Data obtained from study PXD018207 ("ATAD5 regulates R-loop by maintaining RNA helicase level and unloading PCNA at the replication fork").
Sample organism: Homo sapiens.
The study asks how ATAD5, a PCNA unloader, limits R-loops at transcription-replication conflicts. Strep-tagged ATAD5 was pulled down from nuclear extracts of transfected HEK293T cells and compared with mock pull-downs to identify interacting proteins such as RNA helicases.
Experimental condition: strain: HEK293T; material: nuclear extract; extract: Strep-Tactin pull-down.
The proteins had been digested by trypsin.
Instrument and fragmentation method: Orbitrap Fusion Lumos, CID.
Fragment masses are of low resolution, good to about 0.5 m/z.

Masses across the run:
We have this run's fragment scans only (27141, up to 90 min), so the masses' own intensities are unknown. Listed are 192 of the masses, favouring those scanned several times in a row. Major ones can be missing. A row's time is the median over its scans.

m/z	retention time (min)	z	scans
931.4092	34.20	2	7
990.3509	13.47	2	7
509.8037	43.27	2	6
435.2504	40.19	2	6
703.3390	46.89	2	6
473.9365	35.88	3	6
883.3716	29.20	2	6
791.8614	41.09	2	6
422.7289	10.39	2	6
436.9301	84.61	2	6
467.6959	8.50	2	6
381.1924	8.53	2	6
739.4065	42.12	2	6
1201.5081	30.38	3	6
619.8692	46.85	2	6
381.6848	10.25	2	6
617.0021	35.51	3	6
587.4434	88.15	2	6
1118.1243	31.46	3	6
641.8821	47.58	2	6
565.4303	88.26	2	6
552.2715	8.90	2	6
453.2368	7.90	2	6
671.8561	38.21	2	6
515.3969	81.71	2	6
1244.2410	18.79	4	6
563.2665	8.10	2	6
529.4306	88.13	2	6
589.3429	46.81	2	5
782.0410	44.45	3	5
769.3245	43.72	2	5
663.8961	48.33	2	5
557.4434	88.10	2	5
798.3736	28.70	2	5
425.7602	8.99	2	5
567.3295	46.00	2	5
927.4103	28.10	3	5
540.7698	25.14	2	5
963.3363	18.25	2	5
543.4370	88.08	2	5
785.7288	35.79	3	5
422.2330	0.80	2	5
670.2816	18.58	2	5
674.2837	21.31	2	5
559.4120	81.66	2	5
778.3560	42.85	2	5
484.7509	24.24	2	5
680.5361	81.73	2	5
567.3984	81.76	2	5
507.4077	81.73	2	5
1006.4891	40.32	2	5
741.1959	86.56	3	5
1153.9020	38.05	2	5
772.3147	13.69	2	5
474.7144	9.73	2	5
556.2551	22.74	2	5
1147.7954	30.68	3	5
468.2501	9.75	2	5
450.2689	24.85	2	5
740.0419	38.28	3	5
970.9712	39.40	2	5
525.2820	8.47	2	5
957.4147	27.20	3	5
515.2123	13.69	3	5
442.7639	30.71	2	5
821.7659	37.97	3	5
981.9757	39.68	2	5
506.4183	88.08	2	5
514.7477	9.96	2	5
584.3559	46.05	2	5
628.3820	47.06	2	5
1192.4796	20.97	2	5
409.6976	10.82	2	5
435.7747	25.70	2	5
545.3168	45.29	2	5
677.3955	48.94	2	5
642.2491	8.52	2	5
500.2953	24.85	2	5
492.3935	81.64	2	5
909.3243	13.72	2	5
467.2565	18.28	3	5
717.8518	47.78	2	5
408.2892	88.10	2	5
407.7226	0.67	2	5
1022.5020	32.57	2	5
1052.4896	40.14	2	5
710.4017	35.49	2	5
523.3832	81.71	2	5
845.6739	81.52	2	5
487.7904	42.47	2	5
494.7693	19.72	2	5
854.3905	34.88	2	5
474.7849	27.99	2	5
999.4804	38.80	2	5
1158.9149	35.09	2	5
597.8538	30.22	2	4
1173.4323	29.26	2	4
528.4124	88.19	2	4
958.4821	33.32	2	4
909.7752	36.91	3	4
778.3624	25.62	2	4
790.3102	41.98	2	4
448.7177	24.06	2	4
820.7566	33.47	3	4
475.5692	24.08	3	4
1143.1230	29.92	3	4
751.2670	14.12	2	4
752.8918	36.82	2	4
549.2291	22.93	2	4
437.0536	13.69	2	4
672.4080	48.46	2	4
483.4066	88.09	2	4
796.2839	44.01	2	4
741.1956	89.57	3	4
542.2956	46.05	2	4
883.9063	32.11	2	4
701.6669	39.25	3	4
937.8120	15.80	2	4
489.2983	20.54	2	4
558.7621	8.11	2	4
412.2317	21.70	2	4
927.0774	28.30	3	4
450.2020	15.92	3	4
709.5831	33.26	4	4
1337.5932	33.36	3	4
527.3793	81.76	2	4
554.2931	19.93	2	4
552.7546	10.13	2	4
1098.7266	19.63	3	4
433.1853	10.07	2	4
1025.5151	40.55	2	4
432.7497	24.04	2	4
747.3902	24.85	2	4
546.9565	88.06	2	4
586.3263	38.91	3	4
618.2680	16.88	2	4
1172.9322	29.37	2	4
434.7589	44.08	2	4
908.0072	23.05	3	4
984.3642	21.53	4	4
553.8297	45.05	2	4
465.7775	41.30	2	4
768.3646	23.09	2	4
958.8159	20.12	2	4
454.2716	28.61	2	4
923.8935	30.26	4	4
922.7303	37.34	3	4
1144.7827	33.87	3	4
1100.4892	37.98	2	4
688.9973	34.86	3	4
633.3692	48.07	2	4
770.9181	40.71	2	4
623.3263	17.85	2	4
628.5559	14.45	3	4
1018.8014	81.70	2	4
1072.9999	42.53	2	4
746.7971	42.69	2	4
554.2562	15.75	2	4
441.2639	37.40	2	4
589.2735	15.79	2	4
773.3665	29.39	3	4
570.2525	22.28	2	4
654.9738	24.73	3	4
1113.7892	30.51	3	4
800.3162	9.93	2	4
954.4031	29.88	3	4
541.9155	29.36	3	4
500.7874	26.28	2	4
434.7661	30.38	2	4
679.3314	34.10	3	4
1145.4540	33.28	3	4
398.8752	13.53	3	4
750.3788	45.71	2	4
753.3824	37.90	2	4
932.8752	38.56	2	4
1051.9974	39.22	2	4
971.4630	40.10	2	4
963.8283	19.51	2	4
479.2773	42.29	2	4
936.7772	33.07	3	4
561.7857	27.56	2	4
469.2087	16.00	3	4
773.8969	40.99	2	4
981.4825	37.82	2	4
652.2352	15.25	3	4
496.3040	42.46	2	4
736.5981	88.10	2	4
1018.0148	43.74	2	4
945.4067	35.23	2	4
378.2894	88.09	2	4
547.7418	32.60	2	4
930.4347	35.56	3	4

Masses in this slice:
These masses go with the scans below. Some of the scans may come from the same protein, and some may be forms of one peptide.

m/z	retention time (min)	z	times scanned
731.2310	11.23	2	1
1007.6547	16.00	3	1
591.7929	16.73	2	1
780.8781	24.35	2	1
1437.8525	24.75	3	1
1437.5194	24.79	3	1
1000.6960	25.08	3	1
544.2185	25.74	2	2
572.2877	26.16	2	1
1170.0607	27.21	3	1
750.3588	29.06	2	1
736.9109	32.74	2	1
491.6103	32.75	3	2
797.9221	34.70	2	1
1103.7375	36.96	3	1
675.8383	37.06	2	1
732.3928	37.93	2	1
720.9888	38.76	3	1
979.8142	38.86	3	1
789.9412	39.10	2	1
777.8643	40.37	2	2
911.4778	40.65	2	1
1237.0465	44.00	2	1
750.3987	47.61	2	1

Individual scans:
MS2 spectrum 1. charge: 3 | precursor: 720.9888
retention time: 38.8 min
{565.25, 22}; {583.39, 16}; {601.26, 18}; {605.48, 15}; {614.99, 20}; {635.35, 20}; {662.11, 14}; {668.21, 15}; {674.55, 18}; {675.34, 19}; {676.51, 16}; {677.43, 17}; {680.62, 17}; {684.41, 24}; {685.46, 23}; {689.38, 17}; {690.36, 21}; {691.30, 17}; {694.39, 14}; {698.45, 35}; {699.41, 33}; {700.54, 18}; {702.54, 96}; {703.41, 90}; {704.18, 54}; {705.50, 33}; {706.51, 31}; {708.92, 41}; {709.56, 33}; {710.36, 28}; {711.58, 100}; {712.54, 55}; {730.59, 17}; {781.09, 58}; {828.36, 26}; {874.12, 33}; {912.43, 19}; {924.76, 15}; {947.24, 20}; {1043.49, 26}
Suggested sequence: ELATWTPTEFR(+0.98)EC(+57.02)DYNK - outside chance, 35%; else ELATWTPTEFREC(+57.02)DYN(+0.98)K - outside chance, 5%
These differ only in where the modification sits.
Ions assigned for the leading candidate:
{565.25, 22} ?; {583.39, 16} b5-H2O or y13 3+; {601.26, 18} b5; {605.48, 15} ?; {614.99, 20} ?; {635.35, 20} ?; {662.11, 14} ?; {668.21, 15} ?; {674.55, 18} ?; {675.34, 19} ?; {676.51, 16} ?; {677.43, 17} ?; {680.62, 17} ?; {684.41, 24} b6-H2O; {685.46, 23} ?; {689.38, 17} ?; {690.36, 21} ?; {691.30, 17} ?; {694.39, 14} ?; {698.45, 35} ?; {699.41, 33} ?; {700.54, 18} ?; {702.54, 96} b6; {703.41, 90} ?; {704.18, 54} ?; {705.50, 33} ?; {706.51, 31} ?; {708.92, 41} ?; {709.56, 33} ?; {710.36, 28} ?; {711.58, 100} ?; {712.54, 55} ?; {730.59, 17} y11 2+; {781.09, 58} y12 2+; {828.36, 26} y6; {874.12, 33} y13 2+; {912.43, 19} ?; {924.76, 15} y14 2+; {947.24, 20} ?; {1043.49, 26} ?

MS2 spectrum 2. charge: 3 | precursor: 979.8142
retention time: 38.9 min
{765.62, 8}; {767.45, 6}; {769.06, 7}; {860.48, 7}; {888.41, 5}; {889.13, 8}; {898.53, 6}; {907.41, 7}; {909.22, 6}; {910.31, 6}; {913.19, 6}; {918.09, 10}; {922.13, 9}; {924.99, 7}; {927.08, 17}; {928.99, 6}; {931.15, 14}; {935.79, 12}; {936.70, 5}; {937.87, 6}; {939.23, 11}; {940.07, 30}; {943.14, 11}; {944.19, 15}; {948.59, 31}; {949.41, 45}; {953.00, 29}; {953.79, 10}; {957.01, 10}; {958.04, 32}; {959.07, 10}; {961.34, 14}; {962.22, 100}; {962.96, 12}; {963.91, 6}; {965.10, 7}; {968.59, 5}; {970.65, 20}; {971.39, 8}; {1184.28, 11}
Suggested sequence: WLQETSKDSSGTKPANKRPM(+15.99)SSPEMK via the M+1 peak - outside chance, 30%; else WLQETSKDSSGTKPANKRPMSSPEM(+15.99)K via the M+1 peak - outside chance, 25%
These differ only in where the modification sits.
Ions assigned for the leading candidate: nothing assigned

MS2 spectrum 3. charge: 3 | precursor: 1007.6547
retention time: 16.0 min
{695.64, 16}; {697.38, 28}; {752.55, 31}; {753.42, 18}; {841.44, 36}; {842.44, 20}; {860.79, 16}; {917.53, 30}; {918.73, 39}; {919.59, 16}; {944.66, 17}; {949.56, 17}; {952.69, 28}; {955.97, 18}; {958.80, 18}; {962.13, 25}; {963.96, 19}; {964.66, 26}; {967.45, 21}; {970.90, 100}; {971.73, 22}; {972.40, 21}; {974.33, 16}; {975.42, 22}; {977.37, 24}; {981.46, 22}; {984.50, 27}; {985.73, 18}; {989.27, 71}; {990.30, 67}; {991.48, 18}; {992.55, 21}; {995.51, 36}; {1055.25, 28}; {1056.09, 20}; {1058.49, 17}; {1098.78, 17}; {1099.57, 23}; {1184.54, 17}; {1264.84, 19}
Suggested sequence: C(+57.02)GGGC(+57.02)GGGC(+57.02)SGGC(+57.02)GGGC(+57.02)GGGC(+57.02)GGGC(+57.02)GSC(+57.02)TTC(+57.02)R via the M+3 peak - probable, 90%
Ions assigned:
{695.64, 16} ?; {697.38, 28} y5; {752.55, 31} y15 2+; {753.42, 18} ?; {841.44, 36} y7; {842.44, 20} y7 13C; {860.79, 16} y17 2+; {917.53, 30} ?; {918.73, 39} ?; {919.59, 16} ?; {944.66, 17} ?; {949.56, 17} ?; {952.69, 28} b22 2+; {955.97, 18} ?; {958.80, 18} ?; {962.13, 25} ?; {963.96, 19} ?; {964.66, 26} ?; {967.45, 21} b11; {970.90, 100} ?; {971.73, 22} ?; {972.40, 21} ?; {974.33, 16} ?; {975.42, 22} ?; {977.37, 24} ?; {981.46, 22} ?; {984.50, 27} y8-NH3; {985.73, 18} ?; {989.27, 71} ?; {990.30, 67} ?; {991.48, 18} ?; {992.55, 21} ?; {995.51, 36} ?; {1055.25, 28} y22 2+; {1056.09, 20} ?; {1058.49, 17} y9; {1098.78, 17} y23 2+; {1099.57, 23} ?; {1184.54, 17} b13; {1264.84, 19} ?

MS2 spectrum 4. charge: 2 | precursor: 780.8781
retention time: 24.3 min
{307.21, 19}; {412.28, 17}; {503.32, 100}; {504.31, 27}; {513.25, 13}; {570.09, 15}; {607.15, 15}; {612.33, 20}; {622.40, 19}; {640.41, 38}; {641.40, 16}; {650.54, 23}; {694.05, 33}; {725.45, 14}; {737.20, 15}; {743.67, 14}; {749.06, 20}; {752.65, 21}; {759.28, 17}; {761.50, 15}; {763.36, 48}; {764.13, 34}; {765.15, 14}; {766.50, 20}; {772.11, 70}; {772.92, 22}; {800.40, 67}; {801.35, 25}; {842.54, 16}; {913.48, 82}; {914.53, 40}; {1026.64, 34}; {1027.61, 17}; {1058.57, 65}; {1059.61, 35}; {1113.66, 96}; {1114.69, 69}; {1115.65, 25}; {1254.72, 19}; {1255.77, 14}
Suggested sequence: SSSSVSLLC(+57.02)HPVC(+57.02)K - secure, 99%
Ions assigned:
{307.21, 19} y2; {412.28, 17} ?; {503.32, 100} y4; {504.31, 27} y4 13C; {513.25, 13} ?; {570.09, 15} ?; {607.15, 15} y10 2+; {612.33, 20} ?; {622.40, 19} y5-H2O; {640.41, 38} y5; {641.40, 16} y5 13C; {650.54, 23} y11 2+; {694.05, 33} y12 2+; {725.45, 14} ?; {737.20, 15} ?; {743.67, 14} ?; {749.06, 20} ?; {752.65, 21} ?; {759.28, 17} ?; {761.50, 15} b8; {763.36, 48} ?; {764.13, 34} ?; {765.15, 14} ?; {766.50, 20} ?; {772.11, 70} p-H2O 2+; {772.92, 22} ?; {800.40, 67} y6; {801.35, 25} y6 13C; {842.54, 16} ?; {913.48, 82} y7; {914.53, 40} y7 13C; {1026.64, 34} y8; {1027.61, 17} y8 13C; {1058.57, 65} b10; {1059.61, 35} b10 13C; {1113.66, 96} y9; {1114.69, 69} y9 13C; {1115.65, 25} ?; {1254.72, 19} b12; {1255.77, 14} b12 13C

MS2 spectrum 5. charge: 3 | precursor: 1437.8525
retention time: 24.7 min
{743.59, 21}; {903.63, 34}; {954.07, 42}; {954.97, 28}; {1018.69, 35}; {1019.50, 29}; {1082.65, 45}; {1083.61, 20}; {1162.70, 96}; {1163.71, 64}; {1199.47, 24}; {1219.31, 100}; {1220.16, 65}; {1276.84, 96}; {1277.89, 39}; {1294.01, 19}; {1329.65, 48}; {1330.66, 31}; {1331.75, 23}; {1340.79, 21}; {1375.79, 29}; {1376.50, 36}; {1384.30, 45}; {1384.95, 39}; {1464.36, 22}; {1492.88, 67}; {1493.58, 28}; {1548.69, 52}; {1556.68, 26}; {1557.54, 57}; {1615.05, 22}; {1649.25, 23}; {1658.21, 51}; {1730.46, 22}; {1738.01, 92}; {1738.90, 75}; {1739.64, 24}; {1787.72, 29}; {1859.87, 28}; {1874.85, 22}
Suggested sequence: VSSC(+57.02)C(+57.02)GSVC(+57.02)SDQGC(+57.02)SQDLC(+57.02)QETC(+57.02)C(+57.02)RPSC(+57.02)C(+57.02)Q(+0.98)TTC(+57.02)C(+57.02)R - uncertain, 50%; else VSSC(+57.02)C(+57.02)GSVC(+57.02)SDQGC(+57.02)SQDLC(+57.02)Q(+0.98)ETC(+57.02)C(+57.02)RPSC(+57.02)C(+57.02)QTTC(+57.02)C(+57.02)R - outside chance, 30%; else VSSC(+57.02)C(+57.02)GSVC(+57.02)SDQ(+0.98)GC(+57.02)SQDLC(+57.02)QETC(+57.02)C(+57.02)RPSC(+57.02)C(+57.02)QTTC(+57.02)C(+57.02)R - outside chance, 5%; else VSSC(+57.02)C(+57.02)GSVC(+57.02)SDQGC(+57.02)SQ(+0.98)DLC(+57.02)QETC(+57.02)C(+57.02)RPSC(+57.02)C(+57.02)QTTC(+57.02)C(+57.02)R - outside chance, 5%
These differ only in where the modification sits.
Ions assigned for the leading candidate:
{743.59, 21} ?; {903.63, 34} ?; {954.07, 42} ?; {954.97, 28} ?; {1018.69, 35} ?; {1019.50, 29} ?; {1082.65, 45} ?; {1083.61, 20} ?; {1162.70, 96} ?; {1163.71, 64} ?; {1199.47, 24} b11; {1219.31, 100} y18 2+; {1220.16, 65} ?; {1276.84, 96} y19 2+; {1277.89, 39} ?; {1294.01, 19} ?; {1329.65, 48} ?; {1330.66, 31} ?; {1331.75, 23} ?; {1340.79, 21} ?; {1375.79, 29} y21-H2O 2+; {1376.50, 36} ?; {1384.30, 45} ?; {1384.95, 39} y21 2+; {1464.36, 22} ?; {1492.88, 67} ?; {1493.58, 28} ?; {1548.69, 52} ?; {1556.68, 26} ?; {1557.54, 57} y24 2+; {1615.05, 22} y25 2+; {1649.25, 23} y26-H2O 2+; {1658.21, 51} y26 2+; {1730.46, 22} ?; {1738.01, 92} y27 2+; {1738.90, 75} ?; {1739.64, 24} ?; {1787.72, 29} y28 2+; {1859.87, 28} y30 2+; {1874.85, 22} b17

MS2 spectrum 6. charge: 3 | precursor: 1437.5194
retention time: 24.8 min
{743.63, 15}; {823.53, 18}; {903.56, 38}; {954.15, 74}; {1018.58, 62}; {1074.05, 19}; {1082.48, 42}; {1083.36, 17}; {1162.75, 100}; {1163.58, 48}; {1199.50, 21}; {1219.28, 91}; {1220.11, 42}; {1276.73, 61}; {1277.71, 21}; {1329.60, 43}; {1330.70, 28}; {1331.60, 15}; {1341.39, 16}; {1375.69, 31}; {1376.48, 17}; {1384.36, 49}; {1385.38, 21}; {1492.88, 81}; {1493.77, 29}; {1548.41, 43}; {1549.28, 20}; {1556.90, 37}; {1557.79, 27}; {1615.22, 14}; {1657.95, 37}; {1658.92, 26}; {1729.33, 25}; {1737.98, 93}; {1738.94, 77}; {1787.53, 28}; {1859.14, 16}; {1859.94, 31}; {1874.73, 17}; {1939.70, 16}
Suggested sequence: VSSC(+57.02)C(+57.02)GSVC(+57.02)SDQGC(+57.02)SQDLC(+57.02)QETC(+57.02)C(+57.02)RPSC(+57.02)C(+57.02)QTTC(+57.02)C(+57.02)R - secure, 99%
Ions assigned:
{743.63, 15} y11 2+; {823.53, 18} y12 2+; {903.56, 38} y13 2+; {954.15, 74} y14 2+; {1018.58, 62} y15 2+; {1074.05, 19} ?; {1082.48, 42} y16 2+; {1083.36, 17} ?; {1162.75, 100} y17 2+; {1163.58, 48} ?; {1199.50, 21} b11; {1219.28, 91} y18 2+; {1220.11, 42} ?; {1276.73, 61} y19 2+; {1277.71, 21} ?; {1329.60, 43} y10; {1330.70, 28} y10 13C; {1331.60, 15} ?; {1341.39, 16} ?; {1375.69, 31} y33 3+; {1376.48, 17} ?; {1384.36, 49} y21 2+ or b13; {1385.38, 21} ?; {1492.88, 81} y23 2+; {1493.77, 29} ?; {1548.41, 43} ?; {1549.28, 20} ?; {1556.90, 37} y24 2+; {1557.79, 27} ?; {1615.22, 14} ?; {1657.95, 37} y26 2+; {1658.92, 26} ?; {1729.33, 25} ?; {1737.98, 93} y27 2+; {1738.94, 77} ?; {1787.53, 28} y28 2+ or y13-H2O; {1859.14, 16} y30 2+; {1859.94, 31} ?; {1874.73, 17} b17; {1939.70, 16} ?

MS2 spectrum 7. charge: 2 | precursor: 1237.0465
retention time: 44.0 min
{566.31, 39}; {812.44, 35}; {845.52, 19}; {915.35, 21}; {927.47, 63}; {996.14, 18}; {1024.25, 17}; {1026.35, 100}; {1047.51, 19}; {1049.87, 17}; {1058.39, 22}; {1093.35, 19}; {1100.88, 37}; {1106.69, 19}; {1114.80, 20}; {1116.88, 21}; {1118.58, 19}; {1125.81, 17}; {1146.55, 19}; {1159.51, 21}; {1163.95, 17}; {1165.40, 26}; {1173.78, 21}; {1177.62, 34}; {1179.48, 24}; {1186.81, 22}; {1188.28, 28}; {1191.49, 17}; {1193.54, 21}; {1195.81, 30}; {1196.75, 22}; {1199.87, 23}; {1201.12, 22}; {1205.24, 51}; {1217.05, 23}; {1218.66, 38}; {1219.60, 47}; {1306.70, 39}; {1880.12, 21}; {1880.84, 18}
Suggested sequence: FM(+15.99)SVLDTNKDC(+47.98)EVDFVEYVR - uncertain, 40%
Ions assigned:
{566.31, 39} y4; {812.44, 35} y6; {845.52, 19} ?; {915.35, 21} ?; {927.47, 63} y7; {996.14, 18} ?; {1024.25, 17} ?; {1026.35, 100} y8; {1047.51, 19} ?; {1049.87, 17} ?; {1058.39, 22} ?; {1093.35, 19} ?; {1100.88, 37} ?; {1106.69, 19} ?; {1114.80, 20} ?; {1116.88, 21} ?; {1118.58, 19} ?; {1125.81, 17} ?; {1146.55, 19} ?; {1159.51, 21} ?; {1163.95, 17} ?; {1165.40, 26} ?; {1173.78, 21} ?; {1177.62, 34} ?; {1179.48, 24} ?; {1186.81, 22} ?; {1188.28, 28} ?; {1191.49, 17} ?; {1193.54, 21} ?; {1195.81, 30} ?; {1196.75, 22} ?; {1199.87, 23} ?; {1201.12, 22} ?; {1205.24, 51} ?; {1217.05, 23} ?; {1218.66, 38} ?; {1219.60, 47} ?; {1306.70, 39} y10; {1880.12, 21} ?; {1880.84, 18} ?

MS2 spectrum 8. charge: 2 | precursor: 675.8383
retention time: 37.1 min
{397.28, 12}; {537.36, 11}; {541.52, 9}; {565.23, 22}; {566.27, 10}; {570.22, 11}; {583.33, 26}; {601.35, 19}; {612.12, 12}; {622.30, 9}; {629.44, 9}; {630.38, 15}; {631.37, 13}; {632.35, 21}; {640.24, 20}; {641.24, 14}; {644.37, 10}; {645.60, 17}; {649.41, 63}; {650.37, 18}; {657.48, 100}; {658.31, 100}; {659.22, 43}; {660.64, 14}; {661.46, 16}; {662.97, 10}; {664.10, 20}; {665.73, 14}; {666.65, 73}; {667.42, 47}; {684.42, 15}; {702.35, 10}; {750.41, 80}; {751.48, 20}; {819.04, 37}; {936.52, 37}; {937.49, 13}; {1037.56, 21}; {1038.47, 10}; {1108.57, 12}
Suggested sequence: ELATWTPTEFR - secure, 99%
Ions assigned:
{397.28, 12} b4-H2O; {537.36, 11} ?; {541.52, 9} ?; {565.23, 22} ?; {566.27, 10} ?; {570.22, 11} ?; {583.33, 26} b5-H2O; {601.35, 19} b5; {612.12, 12} ?; {622.30, 9} ?; {629.44, 9} ?; {630.38, 15} ?; {631.37, 13} ?; {632.35, 21} y5-NH3; {640.24, 20} ?; {641.24, 14} ?; {644.37, 10} ?; {645.60, 17} ?; {649.41, 63} y5; {650.37, 18} y5 13C; {657.48, 100} ?; {658.31, 100} ?; {659.22, 43} ?; {660.64, 14} ?; {661.46, 16} ?; {662.97, 10} ?; {664.10, 20} ?; {665.73, 14} ?; {666.65, 73} p-H2O 2+; {667.42, 47} ?; {684.42, 15} b6-H2O; {702.35, 10} b6; {750.41, 80} y6; {751.48, 20} y6 13C; {819.04, 37} ?; {936.52, 37} y7; {937.49, 13} y7 13C; {1037.56, 21} y8; {1038.47, 10} y8 13C; {1108.57, 12} y9

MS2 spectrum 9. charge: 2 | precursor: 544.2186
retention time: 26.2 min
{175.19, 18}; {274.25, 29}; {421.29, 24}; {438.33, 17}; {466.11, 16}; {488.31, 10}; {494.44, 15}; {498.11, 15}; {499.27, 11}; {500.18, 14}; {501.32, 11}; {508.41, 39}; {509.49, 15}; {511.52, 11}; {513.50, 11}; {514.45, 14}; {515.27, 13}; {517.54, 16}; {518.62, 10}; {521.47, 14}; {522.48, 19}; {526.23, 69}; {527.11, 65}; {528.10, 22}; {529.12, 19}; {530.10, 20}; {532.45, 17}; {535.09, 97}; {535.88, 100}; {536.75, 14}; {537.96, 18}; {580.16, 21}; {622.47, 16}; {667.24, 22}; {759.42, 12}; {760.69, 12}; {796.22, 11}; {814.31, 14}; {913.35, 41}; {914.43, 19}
Suggested sequence: C(+47.98)GPC(+57.02)NSFVR - probable, 85%
Ions assigned:
{175.19, 18} y1; {274.25, 29} y2; {421.29, 24} y3; {438.33, 17} ?; {466.11, 16} b4; {488.31, 10} ?; {494.44, 15} ?; {498.11, 15} ?; {499.27, 11} ?; {500.18, 14} ?; {501.32, 11} ?; {508.41, 39} y4; {509.49, 15} y4 13C; {511.52, 11} ?; {513.50, 11} ?; {514.45, 14} ?; {515.27, 13} ?; {517.54, 16} ?; {518.62, 10} ?; {521.47, 14} ?; {522.48, 19} ?; {526.23, 69} ?; {527.11, 65} ?; {528.10, 22} ?; {529.12, 19} ?; {530.10, 20} ?; {532.45, 17} ?; {535.09, 97} p-H2O 2+; {535.88, 100} ?; {536.75, 14} ?; {537.96, 18} ?; {580.16, 21} b5; {622.47, 16} y5; {667.24, 22} b6; {759.42, 12} ?; {760.69, 12} ?; {796.22, 11} b7-H2O; {814.31, 14} b7; {913.35, 41} b8; {914.43, 19} b8 13C

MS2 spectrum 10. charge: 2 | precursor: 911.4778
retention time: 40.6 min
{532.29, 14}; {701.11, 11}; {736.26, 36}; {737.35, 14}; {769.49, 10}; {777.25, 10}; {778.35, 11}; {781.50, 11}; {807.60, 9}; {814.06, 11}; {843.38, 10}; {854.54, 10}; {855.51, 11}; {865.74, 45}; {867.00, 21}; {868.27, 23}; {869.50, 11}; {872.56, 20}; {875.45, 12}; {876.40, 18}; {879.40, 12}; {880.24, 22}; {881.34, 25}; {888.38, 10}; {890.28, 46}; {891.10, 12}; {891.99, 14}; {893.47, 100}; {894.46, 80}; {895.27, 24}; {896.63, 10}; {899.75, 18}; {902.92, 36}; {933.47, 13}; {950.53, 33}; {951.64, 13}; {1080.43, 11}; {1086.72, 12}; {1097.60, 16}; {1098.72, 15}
Suggested sequence: ILVATNLFGR(+0.98)GM(+15.99)DIER - uncertain, 40%
Ions assigned:
{532.29, 14} y4; {701.11, 11} ?; {736.26, 36} y6; {737.35, 14} y6 13C; {769.49, 10} ?; {777.25, 10} ?; {778.35, 11} ?; {781.50, 11} ?; {807.60, 9} ?; {814.06, 11} ?; {843.38, 10} ?; {854.54, 10} b8-H2O; {855.51, 11} ?; {865.74, 45} ?; {867.00, 21} ?; {868.27, 23} ?; {869.50, 11} ?; {872.56, 20} b8; {875.45, 12} y7-H2O; {876.40, 18} y7-NH3; {879.40, 12} ?; {880.24, 22} ?; {881.34, 25} ?; {888.38, 10} ?; {890.28, 46} ?; {891.10, 12} ?; {891.99, 14} ?; {893.47, 100} y7; {894.46, 80} ?; {895.27, 24} ?; {896.63, 10} ?; {899.75, 18} ?; {902.92, 36} p-H2O 2+; {933.47, 13} y8-NH3; {950.53, 33} y8; {951.64, 13} y8 13C; {1080.43, 11} ?; {1086.72, 12} b10; {1097.60, 16} y9; {1098.72, 15} ?

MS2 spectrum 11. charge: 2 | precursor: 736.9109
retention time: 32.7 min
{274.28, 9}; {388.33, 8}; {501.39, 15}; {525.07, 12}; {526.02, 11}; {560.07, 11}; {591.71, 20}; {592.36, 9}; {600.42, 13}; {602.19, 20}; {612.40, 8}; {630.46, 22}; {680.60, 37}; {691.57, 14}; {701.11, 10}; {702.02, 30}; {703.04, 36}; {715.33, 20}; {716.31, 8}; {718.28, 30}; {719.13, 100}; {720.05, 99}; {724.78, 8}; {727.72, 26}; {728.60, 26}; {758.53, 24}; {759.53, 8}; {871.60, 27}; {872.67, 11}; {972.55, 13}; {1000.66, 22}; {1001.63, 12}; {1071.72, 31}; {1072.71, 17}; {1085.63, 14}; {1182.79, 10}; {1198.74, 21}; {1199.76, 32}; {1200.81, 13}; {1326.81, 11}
Suggested sequence: LC(+57.02)QAELKELLQK - secure, 99%
Ions assigned:
{274.28, 9} b2; {388.33, 8} y3; {501.39, 15} y4; {525.07, 12} ?; {526.02, 11} ?; {560.07, 11} ?; {591.71, 20} ?; {592.36, 9} ?; {600.42, 13} ?; {602.19, 20} b5; {612.40, 8} y5-H2O; {630.46, 22} y5; {680.60, 37} y11 2+; {691.57, 14} ?; {701.11, 10} ?; {702.02, 30} ?; {703.04, 36} ?; {715.33, 20} b6; {716.31, 8} b6 13C; {718.28, 30} ?; {719.13, 100} ?; {720.05, 99} ?; {724.78, 8} ?; {727.72, 26} ?; {728.60, 26} ?; {758.53, 24} y6; {759.53, 8} y6 13C; {871.60, 27} y7; {872.67, 11} y7 13C; {972.55, 13} b8; {1000.66, 22} y8; {1001.63, 12} y8 13C; {1071.72, 31} y9; {1072.71, 17} y9 13C; {1085.63, 14} b9; {1182.79, 10} y10-NH3; {1198.74, 21} b10; {1199.76, 32} y10; {1200.81, 13} y10 13C; {1326.81, 11} b11

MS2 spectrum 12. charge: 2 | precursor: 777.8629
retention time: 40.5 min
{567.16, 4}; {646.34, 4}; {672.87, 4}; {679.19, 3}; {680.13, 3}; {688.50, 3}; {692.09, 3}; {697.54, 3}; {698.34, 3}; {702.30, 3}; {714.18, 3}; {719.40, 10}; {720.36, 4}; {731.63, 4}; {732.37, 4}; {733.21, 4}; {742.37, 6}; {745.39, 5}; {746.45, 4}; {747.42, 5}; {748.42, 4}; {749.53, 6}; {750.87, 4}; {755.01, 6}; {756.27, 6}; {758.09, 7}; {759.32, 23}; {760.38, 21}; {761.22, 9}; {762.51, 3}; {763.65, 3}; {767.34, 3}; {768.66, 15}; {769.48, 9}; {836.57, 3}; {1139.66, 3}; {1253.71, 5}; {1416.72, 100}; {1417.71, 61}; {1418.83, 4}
Suggested sequence: unknown

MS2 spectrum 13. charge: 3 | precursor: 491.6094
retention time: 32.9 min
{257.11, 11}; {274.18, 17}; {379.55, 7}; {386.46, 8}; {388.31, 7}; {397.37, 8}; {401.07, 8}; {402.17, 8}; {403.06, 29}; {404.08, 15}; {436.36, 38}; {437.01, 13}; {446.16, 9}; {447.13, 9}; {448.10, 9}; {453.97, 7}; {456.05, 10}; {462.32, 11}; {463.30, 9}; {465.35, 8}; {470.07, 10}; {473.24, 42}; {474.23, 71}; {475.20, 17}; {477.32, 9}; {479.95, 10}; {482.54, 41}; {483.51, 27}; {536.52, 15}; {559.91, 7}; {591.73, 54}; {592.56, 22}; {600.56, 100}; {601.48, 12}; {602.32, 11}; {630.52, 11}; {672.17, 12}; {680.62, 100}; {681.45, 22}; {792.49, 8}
Same neutral mass as scan 11, in a different charge state and at about the same time. Shared peaks include that scan's b2, y3, y5 and y11 2+.
Suggested sequence: LC(+57.02)QAELKELLQK - secure, 99%
Ions assigned:
{257.11, 11} y2-H2O or b2-NH3; {274.18, 17} b2; {379.55, 7} ?; {386.46, 8} ?; {388.31, 7} y3; {397.37, 8} ?; {401.07, 8} ?; {402.17, 8} b3; {403.06, 29} ?; {404.08, 15} ?; {436.36, 38} y7 2+; {437.01, 13} ?; {446.16, 9} ?; {447.13, 9} ?; {448.10, 9} ?; {453.97, 7} y11 3+; {456.05, 10} ?; {462.32, 11} ?; {463.30, 9} ?; {465.35, 8} ?; {470.07, 10} ?; {473.24, 42} b4; {474.23, 71} ?; {475.20, 17} ?; {477.32, 9} ?; {479.95, 10} ?; {482.54, 41} ?; {483.51, 27} ?; {536.52, 15} y9 2+; {559.91, 7} ?; {591.73, 54} ?; {592.56, 22} ?; {600.56, 100} y10 2+; {601.48, 12} ?; {602.32, 11} ?; {630.52, 11} y5; {672.17, 12} ?; {680.62, 100} y11 2+; {681.45, 22} ?; {792.49, 8} ?

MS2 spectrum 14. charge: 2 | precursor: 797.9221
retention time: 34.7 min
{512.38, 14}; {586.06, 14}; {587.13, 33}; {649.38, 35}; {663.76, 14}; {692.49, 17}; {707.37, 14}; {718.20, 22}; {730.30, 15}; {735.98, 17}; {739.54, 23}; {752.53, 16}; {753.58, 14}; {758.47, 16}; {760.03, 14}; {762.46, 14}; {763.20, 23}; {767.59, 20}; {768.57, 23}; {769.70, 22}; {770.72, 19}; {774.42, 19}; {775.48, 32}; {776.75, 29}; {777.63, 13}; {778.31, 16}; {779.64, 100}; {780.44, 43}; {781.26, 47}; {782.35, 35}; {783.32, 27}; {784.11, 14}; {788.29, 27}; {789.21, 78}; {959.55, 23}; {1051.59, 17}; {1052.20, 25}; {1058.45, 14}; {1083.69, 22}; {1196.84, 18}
Suggested sequence: no confident match

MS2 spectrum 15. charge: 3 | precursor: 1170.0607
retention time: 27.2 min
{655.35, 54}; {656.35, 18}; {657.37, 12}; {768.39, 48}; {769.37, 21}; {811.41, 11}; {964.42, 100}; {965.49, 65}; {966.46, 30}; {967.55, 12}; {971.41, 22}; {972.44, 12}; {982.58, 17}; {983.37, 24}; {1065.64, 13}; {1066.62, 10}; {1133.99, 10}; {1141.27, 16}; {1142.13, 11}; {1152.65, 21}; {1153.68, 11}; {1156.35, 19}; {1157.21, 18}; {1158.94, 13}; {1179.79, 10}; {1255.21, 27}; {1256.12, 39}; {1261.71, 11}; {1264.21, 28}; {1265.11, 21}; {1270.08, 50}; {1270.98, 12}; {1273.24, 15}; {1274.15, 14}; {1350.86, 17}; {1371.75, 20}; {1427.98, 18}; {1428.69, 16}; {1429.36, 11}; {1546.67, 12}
Suggested sequence: VGC(+57.02)C(+57.02)SSC(+57.02)C(+57.02)PC(+57.02)C(+57.02)R(+0.98)GC(+57.02)C(+57.02)GGC(+57.02)C(+57.02)STPVIC(+57.02)C(+57.02)C(+57.02)R - outside chance, 35%
Ions assigned:
{655.35, 54} y4; {656.35, 18} y4 13C; {657.37, 12} ?; {768.39, 48} y5; {769.37, 21} y5 13C; {811.41, 11} b7; {964.42, 100} y7; {965.49, 65} y7 13C; {966.46, 30} ?; {967.55, 12} ?; {971.41, 22} b8; {972.44, 12} b8 13C; {982.58, 17} y16 2+ or y23 3+; {983.37, 24} ?; {1065.64, 13} y8; {1066.62, 10} y8 13C; {1133.99, 10} ?; {1141.27, 16} y18 2+; {1142.13, 11} ?; {1152.65, 21} y9; {1153.68, 11} y9 13C; {1156.35, 19} ?; {1157.21, 18} ?; {1158.94, 13} ?; {1179.79, 10} ?; {1255.21, 27} ?; {1256.12, 39} ?; {1261.71, 11} ?; {1264.21, 28} b21-H2O 2+; {1265.11, 21} ?; {1270.08, 50} ?; {1270.98, 12} ?; {1273.24, 15} b21 2+; {1274.15, 14} ?; {1350.86, 17} ?; {1371.75, 20} ?; {1427.98, 18} b24 2+; {1428.69, 16} ?; {1429.36, 11} ?; {1546.67, 12} ?

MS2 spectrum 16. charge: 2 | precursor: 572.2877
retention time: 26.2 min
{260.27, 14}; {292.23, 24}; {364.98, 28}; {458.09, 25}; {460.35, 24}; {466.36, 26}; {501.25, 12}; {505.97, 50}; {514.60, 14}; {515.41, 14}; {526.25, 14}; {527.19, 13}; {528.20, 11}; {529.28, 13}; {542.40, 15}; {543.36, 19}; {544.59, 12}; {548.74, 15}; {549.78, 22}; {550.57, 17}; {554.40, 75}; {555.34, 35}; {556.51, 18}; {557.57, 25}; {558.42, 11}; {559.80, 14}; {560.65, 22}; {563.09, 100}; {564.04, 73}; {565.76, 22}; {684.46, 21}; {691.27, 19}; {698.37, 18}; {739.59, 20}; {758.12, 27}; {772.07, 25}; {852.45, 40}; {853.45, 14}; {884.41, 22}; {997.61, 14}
Suggested sequence: YKLC(+47.98)QAELK - probable, 85%
Ions assigned:
{260.27, 14} y2; {292.23, 24} b2; {364.98, 28} ?; {458.09, 25} ?; {460.35, 24} y4; {466.36, 26} ?; {501.25, 12} ?; {505.97, 50} ?; {514.60, 14} ?; {515.41, 14} ?; {526.25, 14} ?; {527.19, 13} ?; {528.20, 11} ?; {529.28, 13} ?; {542.40, 15} ?; {543.36, 19} ?; {544.59, 12} ?; {548.74, 15} ?; {549.78, 22} ?; {550.57, 17} ?; {554.40, 75} ?; {555.34, 35} ?; {556.51, 18} ?; {557.57, 25} ?; {558.42, 11} ?; {559.80, 14} ?; {560.65, 22} ?; {563.09, 100} p-H2O 2+; {564.04, 73} ?; {565.76, 22} ?; {684.46, 21} b5; {691.27, 19} ?; {698.37, 18} ?; {739.59, 20} ?; {758.12, 27} ?; {772.07, 25} ?; {852.45, 40} y7; {853.45, 14} y7 13C; {884.41, 22} b7; {997.61, 14} b8

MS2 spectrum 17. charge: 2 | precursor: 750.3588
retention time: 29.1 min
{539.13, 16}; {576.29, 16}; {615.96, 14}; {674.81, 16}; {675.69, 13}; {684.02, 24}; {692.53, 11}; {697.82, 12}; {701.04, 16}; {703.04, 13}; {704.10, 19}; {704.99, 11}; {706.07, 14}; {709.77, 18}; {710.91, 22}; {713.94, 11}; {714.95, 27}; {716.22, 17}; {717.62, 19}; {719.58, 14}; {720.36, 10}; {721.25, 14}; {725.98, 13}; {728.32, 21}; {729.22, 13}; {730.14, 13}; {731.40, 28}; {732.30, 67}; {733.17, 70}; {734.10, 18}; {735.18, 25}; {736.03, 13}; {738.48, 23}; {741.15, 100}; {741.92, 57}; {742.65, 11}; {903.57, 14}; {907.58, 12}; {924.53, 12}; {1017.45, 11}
Suggested sequence: QILKNPDDPDMVD - uncertain, 50%
Ions assigned:
{539.13, 16} ?; {576.29, 16} y5; {615.96, 14} ?; {674.81, 16} ?; {675.69, 13} ?; {684.02, 24} ?; {692.53, 11} ?; {697.82, 12} ?; {701.04, 16} ?; {703.04, 13} ?; {704.10, 19} ?; {704.99, 11} ?; {706.07, 14} ?; {709.77, 18} ?; {710.91, 22} ?; {713.94, 11} ?; {714.95, 27} ?; {716.22, 17} ?; {717.62, 19} ?; {719.58, 14} ?; {720.36, 10} ?; {721.25, 14} ?; {725.98, 13} ?; {728.32, 21} ?; {729.22, 13} ?; {730.14, 13} ?; {731.40, 28} ?; {732.30, 67} ?; {733.17, 70} ?; {734.10, 18} ?; {735.18, 25} ?; {736.03, 13} ?; {738.48, 23} ?; {741.15, 100} p-H2O 2+; {741.92, 57} ?; {742.65, 11} ?; {903.57, 14} ?; {907.58, 12} ?; {924.53, 12} b8; {1017.45, 11} y9

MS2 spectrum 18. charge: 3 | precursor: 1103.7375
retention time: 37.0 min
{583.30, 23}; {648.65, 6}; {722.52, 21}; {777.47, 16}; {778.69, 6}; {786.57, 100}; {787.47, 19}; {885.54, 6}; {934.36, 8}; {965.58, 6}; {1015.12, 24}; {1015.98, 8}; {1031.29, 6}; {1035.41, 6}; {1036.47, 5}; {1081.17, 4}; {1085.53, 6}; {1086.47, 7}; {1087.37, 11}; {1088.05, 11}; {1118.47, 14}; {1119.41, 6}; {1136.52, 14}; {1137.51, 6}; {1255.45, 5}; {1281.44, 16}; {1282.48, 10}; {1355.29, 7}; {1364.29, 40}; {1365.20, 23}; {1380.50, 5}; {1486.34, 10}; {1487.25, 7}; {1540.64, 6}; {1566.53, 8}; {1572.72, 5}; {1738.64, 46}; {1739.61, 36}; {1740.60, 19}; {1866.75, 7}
Suggested sequence: no peptide assigned

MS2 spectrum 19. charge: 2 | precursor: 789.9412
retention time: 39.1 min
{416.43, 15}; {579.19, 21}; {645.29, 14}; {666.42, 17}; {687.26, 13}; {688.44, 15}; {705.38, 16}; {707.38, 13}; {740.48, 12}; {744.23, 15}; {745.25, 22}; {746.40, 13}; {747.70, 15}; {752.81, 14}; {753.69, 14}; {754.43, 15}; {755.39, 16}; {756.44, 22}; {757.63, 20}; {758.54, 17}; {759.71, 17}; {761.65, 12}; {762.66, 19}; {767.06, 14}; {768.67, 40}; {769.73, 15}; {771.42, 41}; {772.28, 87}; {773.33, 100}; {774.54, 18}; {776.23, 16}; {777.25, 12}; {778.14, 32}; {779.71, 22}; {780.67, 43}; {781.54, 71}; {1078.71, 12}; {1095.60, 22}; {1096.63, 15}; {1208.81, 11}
Suggested sequence: ISGLIYEETR(+0.98)GVLK - outside chance, 35%
Ions assigned:
{416.43, 15} y4; {579.19, 21} ?; {645.29, 14} ?; {666.42, 17} ?; {687.26, 13} ?; {688.44, 15} ?; {705.38, 16} ?; {707.38, 13} ?; {740.48, 12} ?; {744.23, 15} ?; {745.25, 22} ?; {746.40, 13} ?; {747.70, 15} ?; {752.81, 14} ?; {753.69, 14} ?; {754.43, 15} ?; {755.39, 16} ?; {756.44, 22} ?; {757.63, 20} ?; {758.54, 17} ?; {759.71, 17} ?; {761.65, 12} ?; {762.66, 19} ?; {767.06, 14} ?; {768.67, 40} ?; {769.73, 15} ?; {771.42, 41} ?; {772.28, 87} ?; {773.33, 100} ?; {774.54, 18} ?; {776.23, 16} ?; {777.25, 12} ?; {778.14, 32} ?; {779.71, 22} ?; {780.67, 43} p-H2O 2+; {781.54, 71} ?; {1078.71, 12} ?; {1095.60, 22} y9; {1096.63, 15} y9 13C; {1208.81, 11} y10

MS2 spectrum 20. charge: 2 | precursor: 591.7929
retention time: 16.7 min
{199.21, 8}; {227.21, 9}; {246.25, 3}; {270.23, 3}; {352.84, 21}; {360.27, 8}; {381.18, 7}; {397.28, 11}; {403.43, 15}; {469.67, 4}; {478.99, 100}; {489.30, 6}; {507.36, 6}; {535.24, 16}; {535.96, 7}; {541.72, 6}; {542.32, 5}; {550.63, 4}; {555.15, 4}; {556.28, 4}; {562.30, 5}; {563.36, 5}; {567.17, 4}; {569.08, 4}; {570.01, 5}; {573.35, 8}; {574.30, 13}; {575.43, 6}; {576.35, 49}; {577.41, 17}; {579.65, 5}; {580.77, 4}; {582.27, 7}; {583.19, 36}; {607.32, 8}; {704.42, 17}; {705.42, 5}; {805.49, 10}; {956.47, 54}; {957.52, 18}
Suggested sequence: ILC(+47.98)TKSENAR - probable, 90%
Ions assigned:
{199.21, 8} a2; {227.21, 9} b2; {246.25, 3} y2; {270.23, 3} ?; {352.84, 21} y6 2+; {360.27, 8} y3; {381.18, 7} ?; {397.28, 11} ?; {403.43, 15} y7 2+; {469.67, 4} ?; {478.99, 100} y8 2+; {489.30, 6} y4; {507.36, 6} ?; {535.24, 16} y9 2+; {535.96, 7} ?; {541.72, 6} ?; {542.32, 5} ?; {550.63, 4} ?; {555.15, 4} ?; {556.28, 4} ?; {562.30, 5} ?; {563.36, 5} ?; {567.17, 4} ?; {569.08, 4} ?; {570.01, 5} ?; {573.35, 8} ?; {574.30, 13} ?; {575.43, 6} ?; {576.35, 49} y5; {577.41, 17} y5 13C; {579.65, 5} ?; {580.77, 4} ?; {582.27, 7} ?; {583.19, 36} p-H2O 2+; {607.32, 8} b5; {704.42, 17} y6; {705.42, 5} y6 13C; {805.49, 10} y7; {956.47, 54} y8; {957.52, 18} y8 13C

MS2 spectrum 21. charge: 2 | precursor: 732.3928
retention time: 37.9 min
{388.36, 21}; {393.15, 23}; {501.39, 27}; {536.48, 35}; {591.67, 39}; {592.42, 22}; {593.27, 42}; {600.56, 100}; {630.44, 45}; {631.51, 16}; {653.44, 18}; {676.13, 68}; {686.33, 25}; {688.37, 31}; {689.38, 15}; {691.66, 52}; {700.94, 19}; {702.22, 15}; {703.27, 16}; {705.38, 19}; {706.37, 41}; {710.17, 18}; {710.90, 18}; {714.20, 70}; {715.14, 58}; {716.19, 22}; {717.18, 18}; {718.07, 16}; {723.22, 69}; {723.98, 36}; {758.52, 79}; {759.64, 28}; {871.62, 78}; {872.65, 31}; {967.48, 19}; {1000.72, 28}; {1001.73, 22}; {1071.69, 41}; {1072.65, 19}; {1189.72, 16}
Against scan 13, the neutral mass is about 9.04 Da lighter. The peaks in common include scan 13's y3, y5, y9 2+ and y10 2+. Moved by the same mass, divided by the ion's charge: that scan's b3 to 393.15, y11 2+ to 676.13.
Suggested sequence: LC(+47.98)QAELKELLQK - probable, 90%
Ions assigned:
{388.36, 21} y3; {393.15, 23} b3; {501.39, 27} y4; {536.48, 35} y9 2+; {591.67, 39} ?; {592.42, 22} ?; {593.27, 42} b5; {600.56, 100} y10 2+; {630.44, 45} y5; {631.51, 16} y5 13C; {653.44, 18} ?; {676.13, 68} y11 2+; {686.33, 25} ?; {688.37, 31} b6-H2O; {689.38, 15} ?; {691.66, 52} ?; {700.94, 19} ?; {702.22, 15} ?; {703.27, 16} ?; {705.38, 19} ?; {706.37, 41} b6; {710.17, 18} ?; {710.90, 18} ?; {714.20, 70} ?; {715.14, 58} ?; {716.19, 22} ?; {717.18, 18} ?; {718.07, 16} ?; {723.22, 69} p-H2O 2+; {723.98, 36} ?; {758.52, 79} y6; {759.64, 28} y6 13C; {871.62, 78} y7; {872.65, 31} y7 13C; {967.48, 19} ?; {1000.72, 28} y8; {1001.73, 22} y8 13C; {1071.69, 41} y9; {1072.65, 19} y9 13C; {1189.72, 16} b10

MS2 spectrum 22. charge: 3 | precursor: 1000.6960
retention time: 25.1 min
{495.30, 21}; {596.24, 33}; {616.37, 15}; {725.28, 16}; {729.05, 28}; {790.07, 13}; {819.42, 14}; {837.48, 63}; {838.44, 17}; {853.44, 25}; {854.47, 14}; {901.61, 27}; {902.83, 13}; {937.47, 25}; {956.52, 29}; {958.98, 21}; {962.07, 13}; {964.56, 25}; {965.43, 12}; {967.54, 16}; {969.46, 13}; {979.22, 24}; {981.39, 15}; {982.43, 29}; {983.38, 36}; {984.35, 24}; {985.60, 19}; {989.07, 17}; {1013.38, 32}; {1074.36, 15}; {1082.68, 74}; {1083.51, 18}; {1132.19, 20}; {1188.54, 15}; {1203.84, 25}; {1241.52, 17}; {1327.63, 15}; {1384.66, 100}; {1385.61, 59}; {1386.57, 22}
Suggested sequence: VSSC(+57.02)C(+57.02)GSVC(+57.02)SDQGC(+57.02)SQDLC(+57.02)QETC(+57.02)C(+57.02)R - secure, 99%
Ions assigned:
{495.30, 21} y3; {596.24, 33} y4; {616.37, 15} ?; {725.28, 16} y5; {729.05, 28} y11 2+; {790.07, 13} ?; {819.42, 14} b8-H2O; {837.48, 63} b8 or y13 2+; {838.44, 17} ?; {853.44, 25} y6; {854.47, 14} y6 13C; {901.61, 27} y14 2+; {902.83, 13} ?; {937.47, 25} ?; {956.52, 29} ?; {958.98, 21} y15 2+; {962.07, 13} ?; {964.56, 25} ?; {965.43, 12} ?; {967.54, 16} ?; {969.46, 13} a9; {979.22, 24} ?; {981.39, 15} ?; {982.43, 29} ?; {983.38, 36} ?; {984.35, 24} ?; {985.60, 19} b18-H2O 2+; {989.07, 17} ?; {1013.38, 32} y7; {1074.36, 15} ?; {1082.68, 74} y17 2+; {1083.51, 18} ?; {1132.19, 20} y18 2+; {1188.54, 15} ?; {1203.84, 25} ?; {1241.52, 17} y9; {1327.63, 15} b12; {1384.66, 100} b13; {1385.61, 59} b13 13C; {1386.57, 22} ?

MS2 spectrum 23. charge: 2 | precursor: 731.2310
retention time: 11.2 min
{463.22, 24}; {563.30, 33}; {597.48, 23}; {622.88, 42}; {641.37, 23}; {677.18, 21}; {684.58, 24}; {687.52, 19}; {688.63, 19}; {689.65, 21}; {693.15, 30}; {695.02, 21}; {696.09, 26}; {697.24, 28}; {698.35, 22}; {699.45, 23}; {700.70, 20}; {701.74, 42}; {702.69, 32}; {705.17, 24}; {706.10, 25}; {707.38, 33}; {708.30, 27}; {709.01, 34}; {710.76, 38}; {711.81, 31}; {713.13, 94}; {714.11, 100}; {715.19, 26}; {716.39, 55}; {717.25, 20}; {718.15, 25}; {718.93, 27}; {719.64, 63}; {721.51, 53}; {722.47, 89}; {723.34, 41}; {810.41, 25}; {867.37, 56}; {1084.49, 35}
Suggested sequence: GC(+57.02)C(+57.02)GC(+57.02)GSC(+57.02)GGC(+57.02)GGR - secure, 99%
Ions assigned:
{463.22, 24} ?; {563.30, 33} y6; {597.48, 23} ?; {622.88, 42} y12 2+; {641.37, 23} ?; {677.18, 21} ?; {684.58, 24} ?; {687.52, 19} ?; {688.63, 19} ?; {689.65, 21} ?; {693.15, 30} ?; {695.02, 21} ?; {696.09, 26} ?; {697.24, 28} ?; {698.35, 22} ?; {699.45, 23} ?; {700.70, 20} ?; {701.74, 42} ?; {702.69, 32} ?; {705.17, 24} ?; {706.10, 25} ?; {707.38, 33} ?; {708.30, 27} ?; {709.01, 34} ?; {710.76, 38} ?; {711.81, 31} ?; {713.13, 94} ?; {714.11, 100} ?; {715.19, 26} ?; {716.39, 55} ?; {717.25, 20} ?; {718.15, 25} ?; {718.93, 27} ?; {719.64, 63} ?; {721.51, 53} ?; {722.47, 89} p-H2O 2+; {723.34, 41} y7; {810.41, 25} y8; {867.37, 56} y9; {1084.49, 35} y11

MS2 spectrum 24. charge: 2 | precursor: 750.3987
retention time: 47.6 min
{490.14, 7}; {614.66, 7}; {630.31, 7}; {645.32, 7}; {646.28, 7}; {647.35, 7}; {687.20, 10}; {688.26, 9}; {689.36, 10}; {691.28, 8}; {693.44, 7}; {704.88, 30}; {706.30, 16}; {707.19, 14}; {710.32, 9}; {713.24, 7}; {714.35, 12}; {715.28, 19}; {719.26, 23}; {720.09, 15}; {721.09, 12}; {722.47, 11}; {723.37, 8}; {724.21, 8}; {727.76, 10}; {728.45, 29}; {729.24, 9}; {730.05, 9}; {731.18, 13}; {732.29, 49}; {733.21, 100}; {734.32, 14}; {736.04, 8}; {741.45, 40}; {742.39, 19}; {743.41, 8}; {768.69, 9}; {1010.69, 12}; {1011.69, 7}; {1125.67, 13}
Suggested sequence: M(+15.99)NLLPNIESPVTR - uncertain, 60%
Ions assigned:
{490.14, 7} ?; {614.66, 7} ?; {630.31, 7} ?; {645.32, 7} ?; {646.28, 7} ?; {647.35, 7} ?; {687.20, 10} ?; {688.26, 9} ?; {689.36, 10} ?; {691.28, 8} ?; {693.44, 7} ?; {704.88, 30} ?; {706.30, 16} ?; {707.19, 14} ?; {710.32, 9} ?; {713.24, 7} ?; {714.35, 12} ?; {715.28, 19} ?; {719.26, 23} ?; {720.09, 15} ?; {721.09, 12} ?; {722.47, 11} ?; {723.37, 8} ?; {724.21, 8} ?; {727.76, 10} ?; {728.45, 29} ?; {729.24, 9} ?; {730.05, 9} ?; {731.18, 13} ?; {732.29, 49} ?; {733.21, 100} ?; {734.32, 14} ?; {736.04, 8} ?; {741.45, 40} p-H2O 2+; {742.39, 19} ?; {743.41, 8} ?; {768.69, 9} ?; {1010.69, 12} ?; {1011.69, 7} ?; {1125.67, 13} y10 or b10

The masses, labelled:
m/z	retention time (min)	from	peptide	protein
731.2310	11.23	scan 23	GC(+57.02)C(+57.02)GC(+57.02)GSC(+57.02)GGC(+57.02)GGR	SCYGR4
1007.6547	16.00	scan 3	C(+57.02)GGGC(+57.02)GGGC(+57.02)SGGC(+57.02)GGGC(+57.02)GGGC(+57.02)GGGC(+57.02)GSC(+57.02)TTC(+57.02)R via the M+3 peak	SCYGR4
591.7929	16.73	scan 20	ILC(+47.98)TKSENAR	KRT31 (or a close relative), a contaminant
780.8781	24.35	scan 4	SSSSVSLLC(+57.02)HPVC(+57.02)K	KRTAP10-6 (or a close relative), a contaminant
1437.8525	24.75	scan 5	VSSC(+57.02)C(+57.02)GSVC(+57.02)SDQGC(+57.02)SQDLC(+57.02)QETC(+57.02)C(+57.02)RPSC(+57.02)C(+57.02)Q(+0.98)TTC(+57.02)C(+57.02)R (site uncertain)	KRTAP4-7 (or a close relative), a contaminant
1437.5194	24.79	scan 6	VSSC(+57.02)C(+57.02)GSVC(+57.02)SDQGC(+57.02)SQDLC(+57.02)QETC(+57.02)C(+57.02)RPSC(+57.02)C(+57.02)QTTC(+57.02)C(+57.02)R	KRTAP4-7 (or a close relative), a contaminant
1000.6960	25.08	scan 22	VSSC(+57.02)C(+57.02)GSVC(+57.02)SDQGC(+57.02)SQDLC(+57.02)QETC(+57.02)C(+57.02)R	KRTAP4-7 (or a close relative), a contaminant
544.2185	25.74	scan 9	C(+47.98)GPC(+57.02)NSFVR	KRT31 (or a close relative), a contaminant
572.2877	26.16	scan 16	YKLC(+47.98)QAELK	S100A3
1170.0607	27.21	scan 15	VGC(+57.02)C(+57.02)SSC(+57.02)C(+57.02)PC(+57.02)C(+57.02)R(+0.98)GC(+57.02)C(+57.02)GGC(+57.02)C(+57.02)STPVIC(+57.02)C(+57.02)C(+57.02)R (only a guess)	SCYGR4 (or a close relative), if the peptide is right
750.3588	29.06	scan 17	QILKNPDDPDMVD (only a guess)	FLG, a contaminant, if the peptide is right
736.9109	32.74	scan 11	LC(+57.02)QAELKELLQK	S100A3
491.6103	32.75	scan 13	LC(+57.02)QAELKELLQK	S100A3
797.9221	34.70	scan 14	not assigned	-
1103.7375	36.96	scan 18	not assigned	-
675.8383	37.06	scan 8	ELATWTPTEFR	S100A3
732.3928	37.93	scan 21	LC(+47.98)QAELKELLQK	S100A3
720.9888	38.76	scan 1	ELATWTPTEFR(+0.98)EC(+57.02)DYNK (only a guess)	S100A3, if the peptide is right
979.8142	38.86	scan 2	WLQETSKDSSGTKPANKRPM(+15.99)SSPEMK via the M+1 peak (only a guess)	HCFC1, if the peptide is right
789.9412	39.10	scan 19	ISGLIYEETR(+0.98)GVLK (only a guess)	H4C1, if the peptide is right
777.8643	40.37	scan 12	not assigned	-
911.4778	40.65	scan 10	ILVATNLFGR(+0.98)GM(+15.99)DIER (only a guess)	DDX39A (or a close relative), if the peptide is right
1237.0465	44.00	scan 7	FM(+15.99)SVLDTNKDC(+47.98)EVDFVEYVR (only a guess)	S100A3, if the peptide is right
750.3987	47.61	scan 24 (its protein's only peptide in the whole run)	M(+15.99)NLLPNIESPVTR (uncertain)	PSMC3, if the peptide is right (rests on one peptide)

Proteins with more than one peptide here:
- Scans 3 and 23: 2 peptides of Small cysteine and glycine repeat-containing protein 4 (SCYGR4, A0A286YEV6). These scans cover residues 2-47 of its 105 residues. Scan 15 may belong here too.
- Scans 5, 6 and 22: 2 peptides of Keratin-associated protein 4-7 (KRTAP4-7, Q9BYR0), a common contaminant. These scans cover residues 2-36 of its 155 residues.
- Scans 8, 11, 13, 16 and 21: 3 peptides of Protein S100-A3 (S100A3, P33764). These scans cover residues 27-51 of its 101 residues. Scans 1 and 7 may belong here too.
- Scans 9 and 20: 2 peptides of Keratin, type I cuticular Ha1 (KRT31, Q15323), a common contaminant. These scans cover residues 117-126 and 408-416 of its 416 residues.